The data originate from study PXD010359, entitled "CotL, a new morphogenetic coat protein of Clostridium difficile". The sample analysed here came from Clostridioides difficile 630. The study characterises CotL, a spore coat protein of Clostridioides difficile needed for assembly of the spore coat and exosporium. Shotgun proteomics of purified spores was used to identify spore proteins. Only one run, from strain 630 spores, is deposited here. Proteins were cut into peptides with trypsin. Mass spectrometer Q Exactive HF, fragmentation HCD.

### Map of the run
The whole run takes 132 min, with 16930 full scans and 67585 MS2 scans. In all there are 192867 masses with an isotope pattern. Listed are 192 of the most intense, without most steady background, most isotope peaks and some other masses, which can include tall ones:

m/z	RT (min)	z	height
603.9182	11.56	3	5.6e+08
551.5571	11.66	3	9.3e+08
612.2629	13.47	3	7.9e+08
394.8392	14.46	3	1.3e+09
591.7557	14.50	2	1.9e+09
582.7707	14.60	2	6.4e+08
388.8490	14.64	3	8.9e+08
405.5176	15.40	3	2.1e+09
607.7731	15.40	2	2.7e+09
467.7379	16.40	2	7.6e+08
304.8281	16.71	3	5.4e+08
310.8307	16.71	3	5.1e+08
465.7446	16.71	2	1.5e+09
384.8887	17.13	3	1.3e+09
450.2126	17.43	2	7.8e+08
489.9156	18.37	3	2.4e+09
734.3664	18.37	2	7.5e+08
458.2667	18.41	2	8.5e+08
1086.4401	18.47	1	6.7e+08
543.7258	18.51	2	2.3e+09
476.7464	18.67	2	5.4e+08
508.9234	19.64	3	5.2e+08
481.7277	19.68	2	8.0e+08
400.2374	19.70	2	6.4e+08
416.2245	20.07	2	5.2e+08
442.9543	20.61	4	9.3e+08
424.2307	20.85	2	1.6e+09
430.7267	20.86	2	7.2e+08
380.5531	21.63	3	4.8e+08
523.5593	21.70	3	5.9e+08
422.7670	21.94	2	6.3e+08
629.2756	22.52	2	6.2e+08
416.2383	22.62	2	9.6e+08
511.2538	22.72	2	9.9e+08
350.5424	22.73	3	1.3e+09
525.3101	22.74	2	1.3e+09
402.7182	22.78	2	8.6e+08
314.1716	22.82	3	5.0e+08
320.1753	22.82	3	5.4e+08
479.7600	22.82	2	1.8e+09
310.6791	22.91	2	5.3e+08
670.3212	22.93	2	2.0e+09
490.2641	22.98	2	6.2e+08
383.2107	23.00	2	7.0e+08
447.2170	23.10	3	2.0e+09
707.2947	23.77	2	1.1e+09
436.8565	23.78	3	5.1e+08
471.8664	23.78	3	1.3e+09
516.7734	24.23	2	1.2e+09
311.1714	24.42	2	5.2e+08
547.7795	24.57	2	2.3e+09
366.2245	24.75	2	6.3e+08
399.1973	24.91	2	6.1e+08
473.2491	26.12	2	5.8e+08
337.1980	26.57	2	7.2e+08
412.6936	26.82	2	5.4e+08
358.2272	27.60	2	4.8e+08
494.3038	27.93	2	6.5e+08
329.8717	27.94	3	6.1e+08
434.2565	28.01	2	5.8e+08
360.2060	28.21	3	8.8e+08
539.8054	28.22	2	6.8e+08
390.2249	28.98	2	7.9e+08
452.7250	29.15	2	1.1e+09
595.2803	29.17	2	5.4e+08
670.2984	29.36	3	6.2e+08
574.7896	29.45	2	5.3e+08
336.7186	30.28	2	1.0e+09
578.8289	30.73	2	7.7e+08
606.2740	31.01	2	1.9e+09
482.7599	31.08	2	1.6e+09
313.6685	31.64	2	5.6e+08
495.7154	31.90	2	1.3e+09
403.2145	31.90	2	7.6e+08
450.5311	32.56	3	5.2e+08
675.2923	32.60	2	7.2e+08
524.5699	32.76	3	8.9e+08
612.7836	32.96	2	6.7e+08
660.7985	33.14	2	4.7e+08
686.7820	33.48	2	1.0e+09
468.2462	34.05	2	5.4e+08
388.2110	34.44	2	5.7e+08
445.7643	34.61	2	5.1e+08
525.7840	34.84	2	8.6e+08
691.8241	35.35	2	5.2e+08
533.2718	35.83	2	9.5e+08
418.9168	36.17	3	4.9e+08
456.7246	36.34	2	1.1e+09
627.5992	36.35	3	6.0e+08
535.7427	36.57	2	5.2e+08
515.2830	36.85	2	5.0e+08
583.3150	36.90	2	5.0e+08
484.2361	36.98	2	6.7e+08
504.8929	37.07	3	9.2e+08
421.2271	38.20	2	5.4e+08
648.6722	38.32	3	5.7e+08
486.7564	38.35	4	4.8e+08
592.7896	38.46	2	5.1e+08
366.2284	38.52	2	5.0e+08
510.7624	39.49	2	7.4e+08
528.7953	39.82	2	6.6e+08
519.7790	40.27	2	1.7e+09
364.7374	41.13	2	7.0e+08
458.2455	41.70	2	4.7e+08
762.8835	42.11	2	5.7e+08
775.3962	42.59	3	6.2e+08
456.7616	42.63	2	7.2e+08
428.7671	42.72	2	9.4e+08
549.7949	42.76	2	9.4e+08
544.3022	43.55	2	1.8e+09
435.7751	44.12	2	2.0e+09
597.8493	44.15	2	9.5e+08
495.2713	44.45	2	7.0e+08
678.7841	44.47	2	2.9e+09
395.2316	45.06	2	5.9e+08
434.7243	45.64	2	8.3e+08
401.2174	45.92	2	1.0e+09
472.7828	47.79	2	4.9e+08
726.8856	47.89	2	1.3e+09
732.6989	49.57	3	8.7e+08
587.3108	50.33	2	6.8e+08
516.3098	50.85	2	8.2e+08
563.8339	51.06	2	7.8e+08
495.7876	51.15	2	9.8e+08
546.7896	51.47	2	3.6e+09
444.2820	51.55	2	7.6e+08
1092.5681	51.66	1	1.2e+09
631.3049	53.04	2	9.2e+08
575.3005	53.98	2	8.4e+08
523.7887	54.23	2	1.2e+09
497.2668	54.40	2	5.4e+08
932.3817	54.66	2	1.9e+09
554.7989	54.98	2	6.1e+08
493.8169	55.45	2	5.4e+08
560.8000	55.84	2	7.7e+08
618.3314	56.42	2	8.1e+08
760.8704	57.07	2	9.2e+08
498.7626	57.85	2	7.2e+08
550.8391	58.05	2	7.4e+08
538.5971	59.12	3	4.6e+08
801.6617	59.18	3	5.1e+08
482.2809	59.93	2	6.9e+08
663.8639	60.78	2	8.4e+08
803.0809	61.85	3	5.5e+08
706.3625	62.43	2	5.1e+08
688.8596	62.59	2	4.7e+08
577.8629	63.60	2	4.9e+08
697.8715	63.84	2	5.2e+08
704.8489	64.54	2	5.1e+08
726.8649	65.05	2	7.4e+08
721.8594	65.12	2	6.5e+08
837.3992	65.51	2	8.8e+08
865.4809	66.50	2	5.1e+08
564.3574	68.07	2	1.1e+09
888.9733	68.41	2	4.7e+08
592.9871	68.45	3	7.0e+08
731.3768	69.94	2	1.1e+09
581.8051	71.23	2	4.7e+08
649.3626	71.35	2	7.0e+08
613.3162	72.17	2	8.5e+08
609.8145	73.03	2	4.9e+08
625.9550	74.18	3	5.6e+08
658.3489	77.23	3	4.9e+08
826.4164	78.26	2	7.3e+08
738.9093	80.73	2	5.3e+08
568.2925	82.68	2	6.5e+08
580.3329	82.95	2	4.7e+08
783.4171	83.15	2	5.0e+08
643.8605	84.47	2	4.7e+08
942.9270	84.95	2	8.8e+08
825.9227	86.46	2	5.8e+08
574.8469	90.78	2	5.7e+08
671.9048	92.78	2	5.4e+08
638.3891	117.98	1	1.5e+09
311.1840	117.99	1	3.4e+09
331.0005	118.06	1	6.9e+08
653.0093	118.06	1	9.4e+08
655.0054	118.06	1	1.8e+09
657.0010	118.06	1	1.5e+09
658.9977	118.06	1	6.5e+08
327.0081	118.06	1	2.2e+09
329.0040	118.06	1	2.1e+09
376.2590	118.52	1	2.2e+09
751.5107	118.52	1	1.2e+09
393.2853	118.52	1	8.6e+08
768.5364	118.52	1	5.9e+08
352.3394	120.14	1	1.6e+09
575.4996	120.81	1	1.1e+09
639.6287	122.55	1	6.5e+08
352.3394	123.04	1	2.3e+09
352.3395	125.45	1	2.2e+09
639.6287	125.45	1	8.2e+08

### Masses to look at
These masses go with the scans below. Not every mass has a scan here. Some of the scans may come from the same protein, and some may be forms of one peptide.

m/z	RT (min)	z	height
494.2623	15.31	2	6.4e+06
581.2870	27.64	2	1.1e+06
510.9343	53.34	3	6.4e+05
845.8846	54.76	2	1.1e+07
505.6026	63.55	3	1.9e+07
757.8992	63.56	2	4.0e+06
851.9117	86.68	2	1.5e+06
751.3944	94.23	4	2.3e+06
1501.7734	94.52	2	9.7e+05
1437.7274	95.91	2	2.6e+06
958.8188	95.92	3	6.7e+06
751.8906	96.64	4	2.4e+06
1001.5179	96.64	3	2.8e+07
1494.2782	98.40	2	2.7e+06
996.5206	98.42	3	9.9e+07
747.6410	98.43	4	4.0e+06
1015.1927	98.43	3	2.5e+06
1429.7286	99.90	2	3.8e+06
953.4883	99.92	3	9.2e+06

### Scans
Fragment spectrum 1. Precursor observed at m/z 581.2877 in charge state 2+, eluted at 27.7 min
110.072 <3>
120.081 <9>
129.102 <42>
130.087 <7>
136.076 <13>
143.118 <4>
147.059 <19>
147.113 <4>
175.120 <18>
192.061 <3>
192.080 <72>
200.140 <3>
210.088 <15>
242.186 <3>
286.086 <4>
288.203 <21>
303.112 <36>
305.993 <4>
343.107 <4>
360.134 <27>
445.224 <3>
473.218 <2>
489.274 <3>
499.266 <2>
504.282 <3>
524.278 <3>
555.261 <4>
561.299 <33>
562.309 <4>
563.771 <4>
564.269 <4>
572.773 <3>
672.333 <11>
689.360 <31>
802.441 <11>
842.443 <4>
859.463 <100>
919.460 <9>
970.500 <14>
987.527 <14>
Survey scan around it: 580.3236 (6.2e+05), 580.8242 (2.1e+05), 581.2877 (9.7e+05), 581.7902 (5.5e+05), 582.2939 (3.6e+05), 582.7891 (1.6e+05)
Matched peaks: y1 at 175.12; y2 at 288.20; y4 at 504.28; y5 at 561.30; y6 at 689.36; y7 at 802.44; y8 at 859.46; y9 at 987.53; b2 at 303.11; b3 at 360.13; b4 at 473.22; y6-NH3 at 672.33; y8-NH3 at 842.44; y9-NH3 at 970.50; b2-NH3 at 286.09; b3-NH3 at 343.11; a1 at 147.06; a4 at 445.22; p-NH3²⁺ at 572.77
Sequence: [Carbamyl]-MQGLQGSEIR - probable, 85%
Source protein: Aminotransferase (CD630_36640, Q181R8)

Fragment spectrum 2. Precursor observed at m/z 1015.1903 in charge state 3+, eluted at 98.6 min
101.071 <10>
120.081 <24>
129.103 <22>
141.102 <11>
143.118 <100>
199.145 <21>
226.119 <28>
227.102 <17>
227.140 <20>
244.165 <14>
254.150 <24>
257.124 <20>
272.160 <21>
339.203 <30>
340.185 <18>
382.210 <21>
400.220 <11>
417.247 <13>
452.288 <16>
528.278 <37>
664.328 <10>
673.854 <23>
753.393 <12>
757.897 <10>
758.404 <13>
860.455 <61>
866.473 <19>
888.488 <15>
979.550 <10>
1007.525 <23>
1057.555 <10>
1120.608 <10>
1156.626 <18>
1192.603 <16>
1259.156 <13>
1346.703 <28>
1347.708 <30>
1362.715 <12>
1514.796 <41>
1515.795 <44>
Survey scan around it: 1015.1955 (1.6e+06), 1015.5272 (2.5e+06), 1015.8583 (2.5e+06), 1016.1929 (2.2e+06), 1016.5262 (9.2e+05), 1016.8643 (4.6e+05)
Matched peaks: y5 at 664.33; y7 at 860.46; y8 at 1007.53; y9 at 1120.61; y11 at 1346.70; y11²⁺ at 673.85; y13 at 1514.80; y13²⁺ at 757.90; b2 at 272.16; b3 at 400.22; b4 at 528.28; b6 at 753.39; b7 at 866.47; b8 at 979.55; y1-H2O at 129.10; b2-H2O at 254.15; a1 at 143.12; a2 at 244.17; int QP at 226.12; int PE at 227.10; int QQ at 257.12; int PQI at 339.20; int PEL at 340.19; int PQII at 452.29; immonium Q at 101.07; immonium F at 120.08; y13²⁺ iso1 at 758.40; y11 iso1 at 1347.71; y13 iso1 at 1515.80
Sequence: [Carbamidomethyl]-LTQQPQIISFAGGMPAPELFPVEEMKK - likely, 75%
Source protein: Aminotransferase (CD630_36640, Q181R8), if the peptide is right

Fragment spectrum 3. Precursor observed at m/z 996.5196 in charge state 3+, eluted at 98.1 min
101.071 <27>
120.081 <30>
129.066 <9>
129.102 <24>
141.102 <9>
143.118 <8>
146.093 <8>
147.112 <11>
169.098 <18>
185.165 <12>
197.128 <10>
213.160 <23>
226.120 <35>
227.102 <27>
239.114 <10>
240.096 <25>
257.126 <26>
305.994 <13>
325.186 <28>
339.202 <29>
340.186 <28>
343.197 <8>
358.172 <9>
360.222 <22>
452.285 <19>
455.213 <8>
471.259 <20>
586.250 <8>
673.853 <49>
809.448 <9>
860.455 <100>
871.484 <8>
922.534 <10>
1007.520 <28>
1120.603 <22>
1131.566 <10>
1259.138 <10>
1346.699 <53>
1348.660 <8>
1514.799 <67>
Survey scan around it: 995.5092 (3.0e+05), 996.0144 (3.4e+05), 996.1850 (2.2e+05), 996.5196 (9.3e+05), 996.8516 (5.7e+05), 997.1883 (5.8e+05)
Matched peaks: y1 at 147.11; y7 at 860.46; y8 at 1007.52; y9 at 1120.60; y11 at 1346.70; y11²⁺ at 673.85; y13 at 1514.80; b3 at 343.20; b4 at 471.26; b7 at 809.45; b8 at 922.53; y1-H2O at 129.10; b2-H2O at 197.13; b3-H2O at 325.19; int AG at 129.07; int PA-CO at 141.10; int PA at 169.10; int QP at 226.12; int PE at 227.10; int QQ at 257.13; int PQI at 339.20; int PEL at 340.19; int TQQ at 358.17; int PQII at 452.29; int PVEE at 455.21; int PVEEM at 586.25; immonium Q at 101.07; immonium F at 120.08
Sequence: LTQQPQIISFAGGMPAPELFPVEEMKK isolated at M+1 - probable, 90%
Source protein: Aminotransferase (CD630_36640, Q181R8)

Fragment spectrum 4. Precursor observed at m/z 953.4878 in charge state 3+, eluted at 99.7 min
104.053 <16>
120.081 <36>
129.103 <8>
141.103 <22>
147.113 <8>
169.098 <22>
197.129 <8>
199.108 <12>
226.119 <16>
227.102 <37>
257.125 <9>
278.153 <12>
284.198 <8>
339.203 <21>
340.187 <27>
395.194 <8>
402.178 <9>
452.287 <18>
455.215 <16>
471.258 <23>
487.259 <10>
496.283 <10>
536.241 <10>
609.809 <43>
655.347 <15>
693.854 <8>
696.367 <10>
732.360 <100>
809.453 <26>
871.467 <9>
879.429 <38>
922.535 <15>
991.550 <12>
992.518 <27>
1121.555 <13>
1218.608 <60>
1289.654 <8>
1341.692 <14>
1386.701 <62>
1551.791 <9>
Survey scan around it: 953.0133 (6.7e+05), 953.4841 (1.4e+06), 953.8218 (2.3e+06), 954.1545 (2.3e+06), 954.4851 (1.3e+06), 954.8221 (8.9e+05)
Matched peaks: y1 at 147.11; y2 at 278.15; y4 at 536.24; y6 at 732.36; y7 at 879.43; y8 at 992.52; y9 at 1121.56; y10 at 1218.61; y10²⁺ at 609.81; y11 at 1289.65; y12 at 1386.70; y12²⁺ at 693.85; b4 at 471.26; b6 at 696.37; b7 at 809.45; b8 at 922.54; y1-H2O at 129.10; b2-H2O at 197.13; b9-H2O at 991.55; b15-H2O at 1551.79; int PA-CO at 141.10; int PA at 169.10; int PE-CO at 199.11; int QP at 226.12; int PE at 227.10; int QQ at 257.13; int PQI at 339.20; int PEL at 340.19; int PAPE at 395.19; int PQII at 452.29; int PVEE at 455.22; int PELF at 487.26; int PAPELF at 655.35; immonium M at 104.05; immonium F at 120.08
Sequence: LTQQPQIISFAGGMPAPELFPVEEMK - confident, 99%
Source protein: Aminotransferase (CD630_36640, Q181R8)

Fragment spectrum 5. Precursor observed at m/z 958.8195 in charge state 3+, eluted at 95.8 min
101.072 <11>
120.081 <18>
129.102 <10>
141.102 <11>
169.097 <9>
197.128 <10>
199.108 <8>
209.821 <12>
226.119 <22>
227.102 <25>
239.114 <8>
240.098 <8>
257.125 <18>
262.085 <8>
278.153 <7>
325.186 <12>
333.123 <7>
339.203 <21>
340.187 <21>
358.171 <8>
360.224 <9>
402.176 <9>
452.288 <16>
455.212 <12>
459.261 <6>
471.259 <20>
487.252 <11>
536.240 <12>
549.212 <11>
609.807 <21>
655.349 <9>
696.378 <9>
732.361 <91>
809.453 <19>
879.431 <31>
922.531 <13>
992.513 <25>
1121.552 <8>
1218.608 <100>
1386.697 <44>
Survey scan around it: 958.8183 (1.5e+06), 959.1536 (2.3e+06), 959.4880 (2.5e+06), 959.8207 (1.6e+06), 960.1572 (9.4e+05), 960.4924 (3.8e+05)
Against scan 4, this peptide measures about 16.00 Da heavier. Shared peaks include scan 4's y4, y6, y7, y8, y9, y10, y10²⁺ and y12.
Matched peaks: y2 at 278.15; y4 at 536.24; y6 at 732.36; y7 at 879.43; y8 at 992.51; y9 at 1121.55; y10 at 1218.61; y10²⁺ at 609.81; y12 at 1386.70; b4 at 471.26; b7 at 809.45; b8 at 922.53; y1-H2O at 129.10; y6-NH3²⁺ at 358.17; b2-H2O at 197.13; b3-H2O at 325.19; int PA-CO at 141.10; int PA at 169.10; int PE-CO at 199.11; int QP at 226.12; int PE at 227.10; int QQ at 257.13; int GGM[Oxidation] at 262.09; int AGGM[Oxidation] at 333.12; int PQI at 339.20; int PEL at 340.19; int PQII at 452.29; int PVEE at 455.21; int PELF at 487.25; int PAPELF at 655.35; immonium Q at 101.07; immonium F at 120.08
Sequence: LTQQPQIISFAGGM[Oxidation]PAPELFPVEEMK - probable, 90%
Source protein: Aminotransferase (CD630_36640, Q181R8)

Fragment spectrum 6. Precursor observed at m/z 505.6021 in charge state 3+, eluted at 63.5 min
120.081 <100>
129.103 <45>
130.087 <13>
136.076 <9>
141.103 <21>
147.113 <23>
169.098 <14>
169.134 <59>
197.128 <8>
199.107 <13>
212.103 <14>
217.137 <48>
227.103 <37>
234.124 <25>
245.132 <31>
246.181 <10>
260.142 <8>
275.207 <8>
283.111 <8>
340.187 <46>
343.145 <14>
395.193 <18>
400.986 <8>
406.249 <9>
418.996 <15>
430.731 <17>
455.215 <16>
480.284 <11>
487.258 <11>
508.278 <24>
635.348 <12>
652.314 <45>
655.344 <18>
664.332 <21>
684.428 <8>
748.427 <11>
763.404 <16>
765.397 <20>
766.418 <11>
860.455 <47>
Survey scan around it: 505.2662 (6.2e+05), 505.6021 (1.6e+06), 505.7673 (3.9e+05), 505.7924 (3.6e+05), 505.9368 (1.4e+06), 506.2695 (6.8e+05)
Matched peaks: y1 at 147.11; y2 at 275.21; y3 at 406.25; y5 at 664.33; y6 at 763.40; y7 at 860.46; y7²⁺ at 430.73; b2 at 169.10; b4 at 395.19; b5 at 508.28; b6 at 655.34; y1-H2O at 129.10; y1-NH3 at 130.09; a2 at 141.10; a5 at 480.28; int PEL at 340.19; int PVEE at 455.22; int PELF at 487.26; immonium F at 120.08
Sequence: PAPELFPVEEMKK - confident, 99%
Source protein: Aminotransferase (CD630_36640, Q181R8)

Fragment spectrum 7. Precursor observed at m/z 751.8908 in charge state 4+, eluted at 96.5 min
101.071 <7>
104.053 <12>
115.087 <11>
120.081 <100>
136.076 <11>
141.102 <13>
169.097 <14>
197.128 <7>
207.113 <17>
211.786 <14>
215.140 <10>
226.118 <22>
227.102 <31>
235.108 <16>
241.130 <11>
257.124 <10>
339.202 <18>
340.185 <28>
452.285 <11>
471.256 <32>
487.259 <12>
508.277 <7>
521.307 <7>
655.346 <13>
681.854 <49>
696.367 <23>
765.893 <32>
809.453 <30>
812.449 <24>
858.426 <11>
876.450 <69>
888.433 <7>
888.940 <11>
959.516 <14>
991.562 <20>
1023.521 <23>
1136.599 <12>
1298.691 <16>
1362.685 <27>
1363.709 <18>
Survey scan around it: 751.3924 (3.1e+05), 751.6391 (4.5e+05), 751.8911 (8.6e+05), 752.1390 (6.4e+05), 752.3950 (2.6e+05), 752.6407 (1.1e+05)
Matched peaks: y7 at 876.45; y8 at 1023.52; y9 at 1136.60; y11 at 1362.69; y11²⁺ at 681.85; y13²⁺ at 765.89; y16²⁺ at 888.43; b2 at 215.14; b4 at 471.26; b6 at 696.37; b7 at 809.45; y7-CH4SO at 812.45; y7-H2O at 858.43; y8-CH4SO at 959.52; y11-CH4SO at 1298.69; b2-H2O at 197.13; b9-H2O at 991.56; int PA-CO at 141.10; int PA at 169.10; int SF-CO at 207.11; int QP at 226.12; int PE at 227.10; int SF at 235.11; int QQ at 257.12; int PQI at 339.20; int PEL at 340.19; int PQII at 452.29; int PAPEL at 508.28; int PAPELF at 655.35; immonium Q at 101.07; immonium M at 104.05; immonium F at 120.08; y16²⁺ iso1 at 888.94
Sequence: LTQQPQIISFAGGMPAPELFPVEEM[Oxidation]KK isolated at M+2 - probable, 90%
Source protein: Aminotransferase (CD630_36640, Q181R8)

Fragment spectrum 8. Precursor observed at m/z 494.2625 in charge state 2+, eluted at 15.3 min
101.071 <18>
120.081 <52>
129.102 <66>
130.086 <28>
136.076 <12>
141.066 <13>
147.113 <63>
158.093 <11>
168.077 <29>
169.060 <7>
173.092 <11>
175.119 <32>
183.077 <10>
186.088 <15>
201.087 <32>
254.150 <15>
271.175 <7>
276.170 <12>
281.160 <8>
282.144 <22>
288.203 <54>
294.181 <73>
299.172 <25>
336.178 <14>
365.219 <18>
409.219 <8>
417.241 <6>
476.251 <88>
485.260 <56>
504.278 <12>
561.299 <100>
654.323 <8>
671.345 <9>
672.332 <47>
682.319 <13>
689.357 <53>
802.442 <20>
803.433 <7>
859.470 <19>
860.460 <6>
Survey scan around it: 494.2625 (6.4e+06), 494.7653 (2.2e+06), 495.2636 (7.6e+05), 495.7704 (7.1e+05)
Against scan 1, this peptide measures about 174.05 Da lighter. Recurring here: that scan's y1, y2, y4, y5, y6, y7 and y8. Moved by the same mass: scan 1's b3 to 186.09 (b2 here), b4 to 299.17 (b3 here).
Matched peaks: y1 at 175.12; y2 at 288.20; y3 at 417.24; y4 at 504.28; y5 at 561.30; y6 at 689.36; y7 at 802.44; y8 at 859.47; b2 at 186.09; b3 at 299.17; y6-H2O at 671.35; y6-NH3 at 672.33; y6-H2O²⁺ at 336.18; b2-H2O at 168.08; b2-NH3 at 169.06; b3-H2O at 281.16; b3-NH3 at 282.14; b4-H2O at 409.22; b7-H2O at 682.32; a1 at 101.07; a2 at 158.09; a3 at 271.18; p-H2O²⁺ at 485.26
Sequence: QGLQGSEIR - confident, 99%
Source protein: Aminotransferase (CD630_36640, Q181R8)

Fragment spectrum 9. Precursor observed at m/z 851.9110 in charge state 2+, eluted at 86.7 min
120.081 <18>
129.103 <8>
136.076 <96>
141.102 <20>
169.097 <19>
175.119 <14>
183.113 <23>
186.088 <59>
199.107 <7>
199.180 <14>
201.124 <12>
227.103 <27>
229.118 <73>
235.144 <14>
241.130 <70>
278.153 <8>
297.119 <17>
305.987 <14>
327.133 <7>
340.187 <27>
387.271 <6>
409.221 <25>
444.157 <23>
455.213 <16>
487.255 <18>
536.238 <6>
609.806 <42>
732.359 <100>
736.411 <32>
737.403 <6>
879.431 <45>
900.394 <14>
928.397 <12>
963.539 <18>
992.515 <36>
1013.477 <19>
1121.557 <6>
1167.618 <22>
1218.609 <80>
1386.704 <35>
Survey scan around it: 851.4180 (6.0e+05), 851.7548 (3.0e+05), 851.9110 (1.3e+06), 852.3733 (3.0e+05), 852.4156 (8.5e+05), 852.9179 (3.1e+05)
Against scan 4, this peptide measures about 1155.63 Da lighter. Recurring here: scan 4's y4, y6, y7, y8, y9, y10, y10²⁺ and y12.
Matched peaks: y2 at 278.15; y4 at 536.24; y6 at 732.36; y7 at 879.43; y8 at 992.52; y9 at 1121.56; y10 at 1218.61; y10²⁺ at 609.81; y12 at 1386.70; b3 at 186.09; y1-H2O at 129.10; int PEL at 340.19; int PVEE at 455.21; int PELF at 487.26; immonium F at 120.08
Sequence: AGGMPAPELFPVEEMK - confident, 99%
Source protein: Aminotransferase (CD630_36640, Q181R8)

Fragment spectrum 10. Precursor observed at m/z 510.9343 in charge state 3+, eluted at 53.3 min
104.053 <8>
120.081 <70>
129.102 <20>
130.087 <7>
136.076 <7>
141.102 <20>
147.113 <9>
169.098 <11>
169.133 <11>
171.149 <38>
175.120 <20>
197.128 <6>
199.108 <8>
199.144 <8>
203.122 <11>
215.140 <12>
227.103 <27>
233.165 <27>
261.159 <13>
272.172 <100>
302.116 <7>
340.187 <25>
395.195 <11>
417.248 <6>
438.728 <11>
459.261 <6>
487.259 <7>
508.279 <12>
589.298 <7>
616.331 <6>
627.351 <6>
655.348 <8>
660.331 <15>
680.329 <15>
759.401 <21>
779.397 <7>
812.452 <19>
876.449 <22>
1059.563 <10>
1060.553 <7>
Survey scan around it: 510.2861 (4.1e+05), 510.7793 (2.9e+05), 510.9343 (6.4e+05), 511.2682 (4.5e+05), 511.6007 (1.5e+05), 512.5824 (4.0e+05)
Against scan 6, this peptide measures about 16.00 Da heavier. Shared peaks include that scan's b2, b4, b5, b6 and y1. Shifted by that mass, divided by the ion's charge: that scan's y5 to 680.33, y6 to 779.40, y7 to 876.45, y7²⁺ to 438.73.
Matched peaks: y1 at 147.11; y5 at 680.33; y6 at 779.40; y7 at 876.45; y7²⁺ at 438.73; b2 at 169.10; b4 at 395.20; b5 at 508.28; b6 at 655.35; y1-H2O at 129.10; y1-NH3 at 130.09; y5-CH4SO at 616.33; y7-CH4SO at 812.45; a2 at 141.10; a6 at 627.35; int PEL at 340.19; int PELF at 487.26; immonium M at 104.05; immonium F at 120.08
Sequence: PAPELFPVEEM[Oxidation]KK - confident, 99%
Source protein: Aminotransferase (CD630_36640, Q181R8)

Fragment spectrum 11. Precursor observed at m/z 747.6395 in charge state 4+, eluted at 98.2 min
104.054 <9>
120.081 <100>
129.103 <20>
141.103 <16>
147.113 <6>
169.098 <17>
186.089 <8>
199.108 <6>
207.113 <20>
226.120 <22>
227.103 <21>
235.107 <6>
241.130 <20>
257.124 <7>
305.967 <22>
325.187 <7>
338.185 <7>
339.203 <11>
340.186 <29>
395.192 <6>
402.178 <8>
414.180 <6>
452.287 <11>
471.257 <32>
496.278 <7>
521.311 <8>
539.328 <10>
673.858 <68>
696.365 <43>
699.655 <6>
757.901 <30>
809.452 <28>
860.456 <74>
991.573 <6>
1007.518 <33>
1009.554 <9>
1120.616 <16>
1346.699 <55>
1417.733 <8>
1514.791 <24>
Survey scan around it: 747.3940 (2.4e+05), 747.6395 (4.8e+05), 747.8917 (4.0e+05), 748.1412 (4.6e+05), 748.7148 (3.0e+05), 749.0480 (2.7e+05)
Matched peaks: y1 at 147.11; y7 at 860.46; y8 at 1007.52; y9 at 1120.62; y11 at 1346.70; y11²⁺ at 673.86; y12 at 1417.73; y13 at 1514.79; y13²⁺ at 757.90; b4 at 471.26; b6 at 696.37; b7 at 809.45; b9 at 1009.55; y1-H2O at 129.10; b3-H2O at 325.19; b9-H2O at 991.57; int PA-CO at 141.10; int PA at 169.10; int AGG at 186.09; int PE-CO at 199.11; int SF-CO at 207.11; int QP at 226.12; int PE at 227.10; int SF at 235.11; int QQ at 257.12; int PQI at 339.20; int PEL at 340.19; int PAPE at 395.19; int PQII at 452.29; immonium M at 104.05; immonium F at 120.08
Sequence: LTQQPQIISFAGGMPAPELFPVEEMKK isolated at M+1 - probable, 90%
Source protein: Aminotransferase (CD630_36640, Q181R8)

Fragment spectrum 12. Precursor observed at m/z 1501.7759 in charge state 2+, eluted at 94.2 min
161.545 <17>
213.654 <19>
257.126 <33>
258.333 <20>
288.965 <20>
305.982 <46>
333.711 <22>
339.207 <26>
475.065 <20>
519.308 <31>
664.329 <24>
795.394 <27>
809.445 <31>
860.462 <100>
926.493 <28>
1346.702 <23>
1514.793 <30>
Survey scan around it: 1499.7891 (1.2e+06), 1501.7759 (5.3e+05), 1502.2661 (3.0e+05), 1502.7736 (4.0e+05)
Against scan 5, the neutral mass is about 128.10 Da heavier. The peaks in common include that scan's b7. Moved by the same mass: scan 5's y4 to 664.33 (y5 here), y6 to 860.46 (y7 here), y10 to 1346.70 (y11 here), y12 to 1514.79 (y13 here).
Matched peaks: y5 at 664.33; y7 at 860.46; y11 at 1346.70; y13 at 1514.79; b7 at 809.45; int QQ at 257.13
Sequence: LTQQPQIISFAGGM[Oxidation]PAPELFPVEEMKK - possible, 60%
Source protein: Aminotransferase (CD630_36640, Q181R8), if the peptide is right

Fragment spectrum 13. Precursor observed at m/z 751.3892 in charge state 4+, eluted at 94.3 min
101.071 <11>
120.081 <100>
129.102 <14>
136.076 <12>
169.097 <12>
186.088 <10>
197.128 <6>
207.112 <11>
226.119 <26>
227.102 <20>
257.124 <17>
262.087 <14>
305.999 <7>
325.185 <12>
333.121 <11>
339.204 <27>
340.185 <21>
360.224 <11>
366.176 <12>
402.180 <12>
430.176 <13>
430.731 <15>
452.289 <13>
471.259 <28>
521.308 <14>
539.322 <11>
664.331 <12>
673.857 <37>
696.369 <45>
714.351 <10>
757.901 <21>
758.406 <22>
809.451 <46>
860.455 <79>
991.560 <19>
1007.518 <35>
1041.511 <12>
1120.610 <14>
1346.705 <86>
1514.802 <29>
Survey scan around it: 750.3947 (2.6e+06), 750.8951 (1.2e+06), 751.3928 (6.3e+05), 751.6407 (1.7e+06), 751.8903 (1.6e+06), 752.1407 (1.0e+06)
Relative to scan 5, this peptide measures about 128.09 Da heavier. Recurring here: scan 5's b4 and b7. Shifted by that mass: scan 5's y4 to 664.33 (y5 here), y6 to 860.46 (y7 here), y7 to 1007.52 (y8 here), y8 to 1120.61 (y9 here), y10 to 1346.71 (y11 here).
Matched peaks: y5 at 664.33; y7 at 860.46; y7²⁺ at 430.73; y8 at 1007.52; y9 at 1120.61; y11 at 1346.71; y11²⁺ at 673.86; y13 at 1514.80; y13²⁺ at 757.90; b4 at 471.26; b6 at 696.37; b7 at 809.45; y1-H2O at 129.10; b2-H2O at 197.13; b3-H2O at 325.19; b9-H2O at 991.56; int PA at 169.10; int AGG at 186.09; int QP at 226.12; int PE at 227.10; int QQ at 257.12; int GGM[Oxidation] at 262.09; int AGGM[Oxidation] at 333.12; int PQI at 339.20; int PEL at 340.19; int PQII at 452.29; int PQIIS at 539.32; int PVEEMK at 714.35; immonium Q at 101.07; immonium F at 120.08; y13²⁺ iso1 at 758.41
Sequence: LTQQPQIISFAGGM[Oxidation]PAPELFPVEEMKK - probable, 90%
Source protein: Aminotransferase (CD630_36640, Q181R8)

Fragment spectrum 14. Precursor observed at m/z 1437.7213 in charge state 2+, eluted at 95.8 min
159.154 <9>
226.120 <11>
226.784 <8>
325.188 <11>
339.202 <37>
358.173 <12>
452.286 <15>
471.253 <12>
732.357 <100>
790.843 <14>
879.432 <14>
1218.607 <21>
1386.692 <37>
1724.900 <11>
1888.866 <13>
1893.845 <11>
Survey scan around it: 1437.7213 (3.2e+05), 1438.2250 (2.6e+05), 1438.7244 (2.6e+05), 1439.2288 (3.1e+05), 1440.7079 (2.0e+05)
The same neutral mass as scan 5, in a different charge state and at about the same time. Recurring here: scan 5's b4, y6, y7, y10 and y12.
Matched peaks: y6 at 732.36; y7 at 879.43; y10 at 1218.61; y12 at 1386.69; b4 at 471.25; b3-H2O at 325.19; int QP at 226.12; int PQI at 339.20; int TQQ at 358.17; int PQII at 452.29
Sequence: LTQQPQIISFAGGM[Oxidation]PAPELFPVEEMK - possible, 60%
Source protein: Aminotransferase (CD630_36640, Q181R8), if the peptide is right

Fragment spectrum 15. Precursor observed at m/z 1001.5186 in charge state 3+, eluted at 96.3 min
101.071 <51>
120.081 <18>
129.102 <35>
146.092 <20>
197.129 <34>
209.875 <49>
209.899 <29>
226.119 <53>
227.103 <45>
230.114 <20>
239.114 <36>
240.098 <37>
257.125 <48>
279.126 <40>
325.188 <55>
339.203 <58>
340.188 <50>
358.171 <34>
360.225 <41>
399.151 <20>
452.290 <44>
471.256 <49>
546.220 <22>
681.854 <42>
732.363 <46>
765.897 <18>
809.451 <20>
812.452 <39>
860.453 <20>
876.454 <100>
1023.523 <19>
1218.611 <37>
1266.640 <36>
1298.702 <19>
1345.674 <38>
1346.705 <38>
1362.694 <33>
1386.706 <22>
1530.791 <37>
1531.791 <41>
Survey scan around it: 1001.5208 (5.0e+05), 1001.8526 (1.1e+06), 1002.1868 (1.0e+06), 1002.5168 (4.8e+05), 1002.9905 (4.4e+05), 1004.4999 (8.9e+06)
Against scan 4, the neutral mass is about 144.09 Da heavier. The peaks in common include scan 4's b4 and b7. Moved by the same mass, divided by the ion's charge: that scan's y6 to 876.45 (y7 here), y7 to 1023.52 (y8 here), y10 to 1362.69 (y11 here), y10²⁺ to 681.85 (y11²⁺ here), y12 to 1530.79 (y13 here).
Matched peaks: y7 at 876.45; y8 at 1023.52; y11 at 1362.69; y11²⁺ at 681.85; y13 at 1530.79; y13²⁺ at 765.90; y23²⁺ at 1266.64; b4 at 471.26; b7 at 809.45; y1-H2O at 129.10; y7-CH4SO at 812.45; y11-CH4SO at 1298.70; y11-NH3 at 1345.67; b2-H2O at 197.13; b3-H2O at 325.19; int PQI at 339.20; int PEL at 340.19; int TQQ at 358.17; int PQII at 452.29; immonium Q at 101.07; immonium F at 120.08; y13 iso1 at 1531.79
Sequence: LTQQPQIISFAGGMPAPELFPVEEM[Oxidation]KK - possible, 60%
Source protein: Aminotransferase (CD630_36640, Q181R8), if the peptide is right

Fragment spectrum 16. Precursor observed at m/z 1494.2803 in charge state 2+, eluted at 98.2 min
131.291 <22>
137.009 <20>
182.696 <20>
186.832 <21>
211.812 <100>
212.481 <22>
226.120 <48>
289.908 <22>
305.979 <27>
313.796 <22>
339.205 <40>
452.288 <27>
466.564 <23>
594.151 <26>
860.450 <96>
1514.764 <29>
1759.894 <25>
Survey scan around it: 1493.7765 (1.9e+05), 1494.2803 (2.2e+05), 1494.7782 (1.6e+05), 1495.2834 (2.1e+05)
Matched peaks: y7 at 860.45; y13 at 1514.76; y16 at 1759.89; int PQI at 339.21; int PQII at 452.29
Sequence: LTQQPQIISFAGGMPAPELFPVEEMKK isolated at M+1 - possible, 60%
Source protein: Aminotransferase (CD630_36640, Q181R8), if the peptide is right

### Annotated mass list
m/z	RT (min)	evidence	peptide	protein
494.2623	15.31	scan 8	QGLQGSEIR	Aminotransferase (Q181R8)
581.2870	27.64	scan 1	[Carbamyl]-MQGLQGSEIR	Aminotransferase (Q181R8)
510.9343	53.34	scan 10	PAPELFPVEEM[Oxidation]KK	Aminotransferase (Q181R8)
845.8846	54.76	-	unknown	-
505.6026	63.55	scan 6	PAPELFPVEEMKK	Aminotransferase (Q181R8)
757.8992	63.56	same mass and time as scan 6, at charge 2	PAPELFPVEEMKK	Aminotransferase (Q181R8)
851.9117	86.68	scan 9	AGGMPAPELFPVEEMK	Aminotransferase (Q181R8)
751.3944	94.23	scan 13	LTQQPQIISFAGGM[Oxidation]PAPELFPVEEMKK	Aminotransferase (Q181R8)
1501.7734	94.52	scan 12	LTQQPQIISFAGGM[Oxidation]PAPELFPVEEMKK (uncertain)	Aminotransferase (Q181R8), if the peptide is right
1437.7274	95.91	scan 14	LTQQPQIISFAGGM[Oxidation]PAPELFPVEEMK (uncertain)	Aminotransferase (Q181R8), if the peptide is right
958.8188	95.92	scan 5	LTQQPQIISFAGGM[Oxidation]PAPELFPVEEMK	Aminotransferase (Q181R8)
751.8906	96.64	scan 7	LTQQPQIISFAGGMPAPELFPVEEM[Oxidation]KK isolated at M+2	Aminotransferase (Q181R8)
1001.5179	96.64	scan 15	LTQQPQIISFAGGMPAPELFPVEEM[Oxidation]KK (uncertain)	Aminotransferase (Q181R8), if the peptide is right
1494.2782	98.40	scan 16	LTQQPQIISFAGGMPAPELFPVEEMKK isolated at M+1 (uncertain)	Aminotransferase (Q181R8), if the peptide is right
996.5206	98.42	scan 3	LTQQPQIISFAGGMPAPELFPVEEMKK isolated at M+1	Aminotransferase (Q181R8)
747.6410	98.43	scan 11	LTQQPQIISFAGGMPAPELFPVEEMKK isolated at M+1	Aminotransferase (Q181R8)
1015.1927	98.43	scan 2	[Carbamidomethyl]-LTQQPQIISFAGGMPAPELFPVEEMKK (uncertain)	Aminotransferase (Q181R8), if the peptide is right
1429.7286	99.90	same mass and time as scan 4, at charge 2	LTQQPQIISFAGGMPAPELFPVEEMK	Aminotransferase (Q181R8)
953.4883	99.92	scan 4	LTQQPQIISFAGGMPAPELFPVEEMK	Aminotransferase (Q181R8)

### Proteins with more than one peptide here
- Scans 1, 3, 4, 5, 6, 7, 8, 9, 10, 11 and 13: 6 peptides of Aminotransferase (CD630_36640, Q181R8). These scans cover residues 9-18 and 23-49 of its 398 residues. Scans 2, 12, 14, 15 and 16 may belong here too.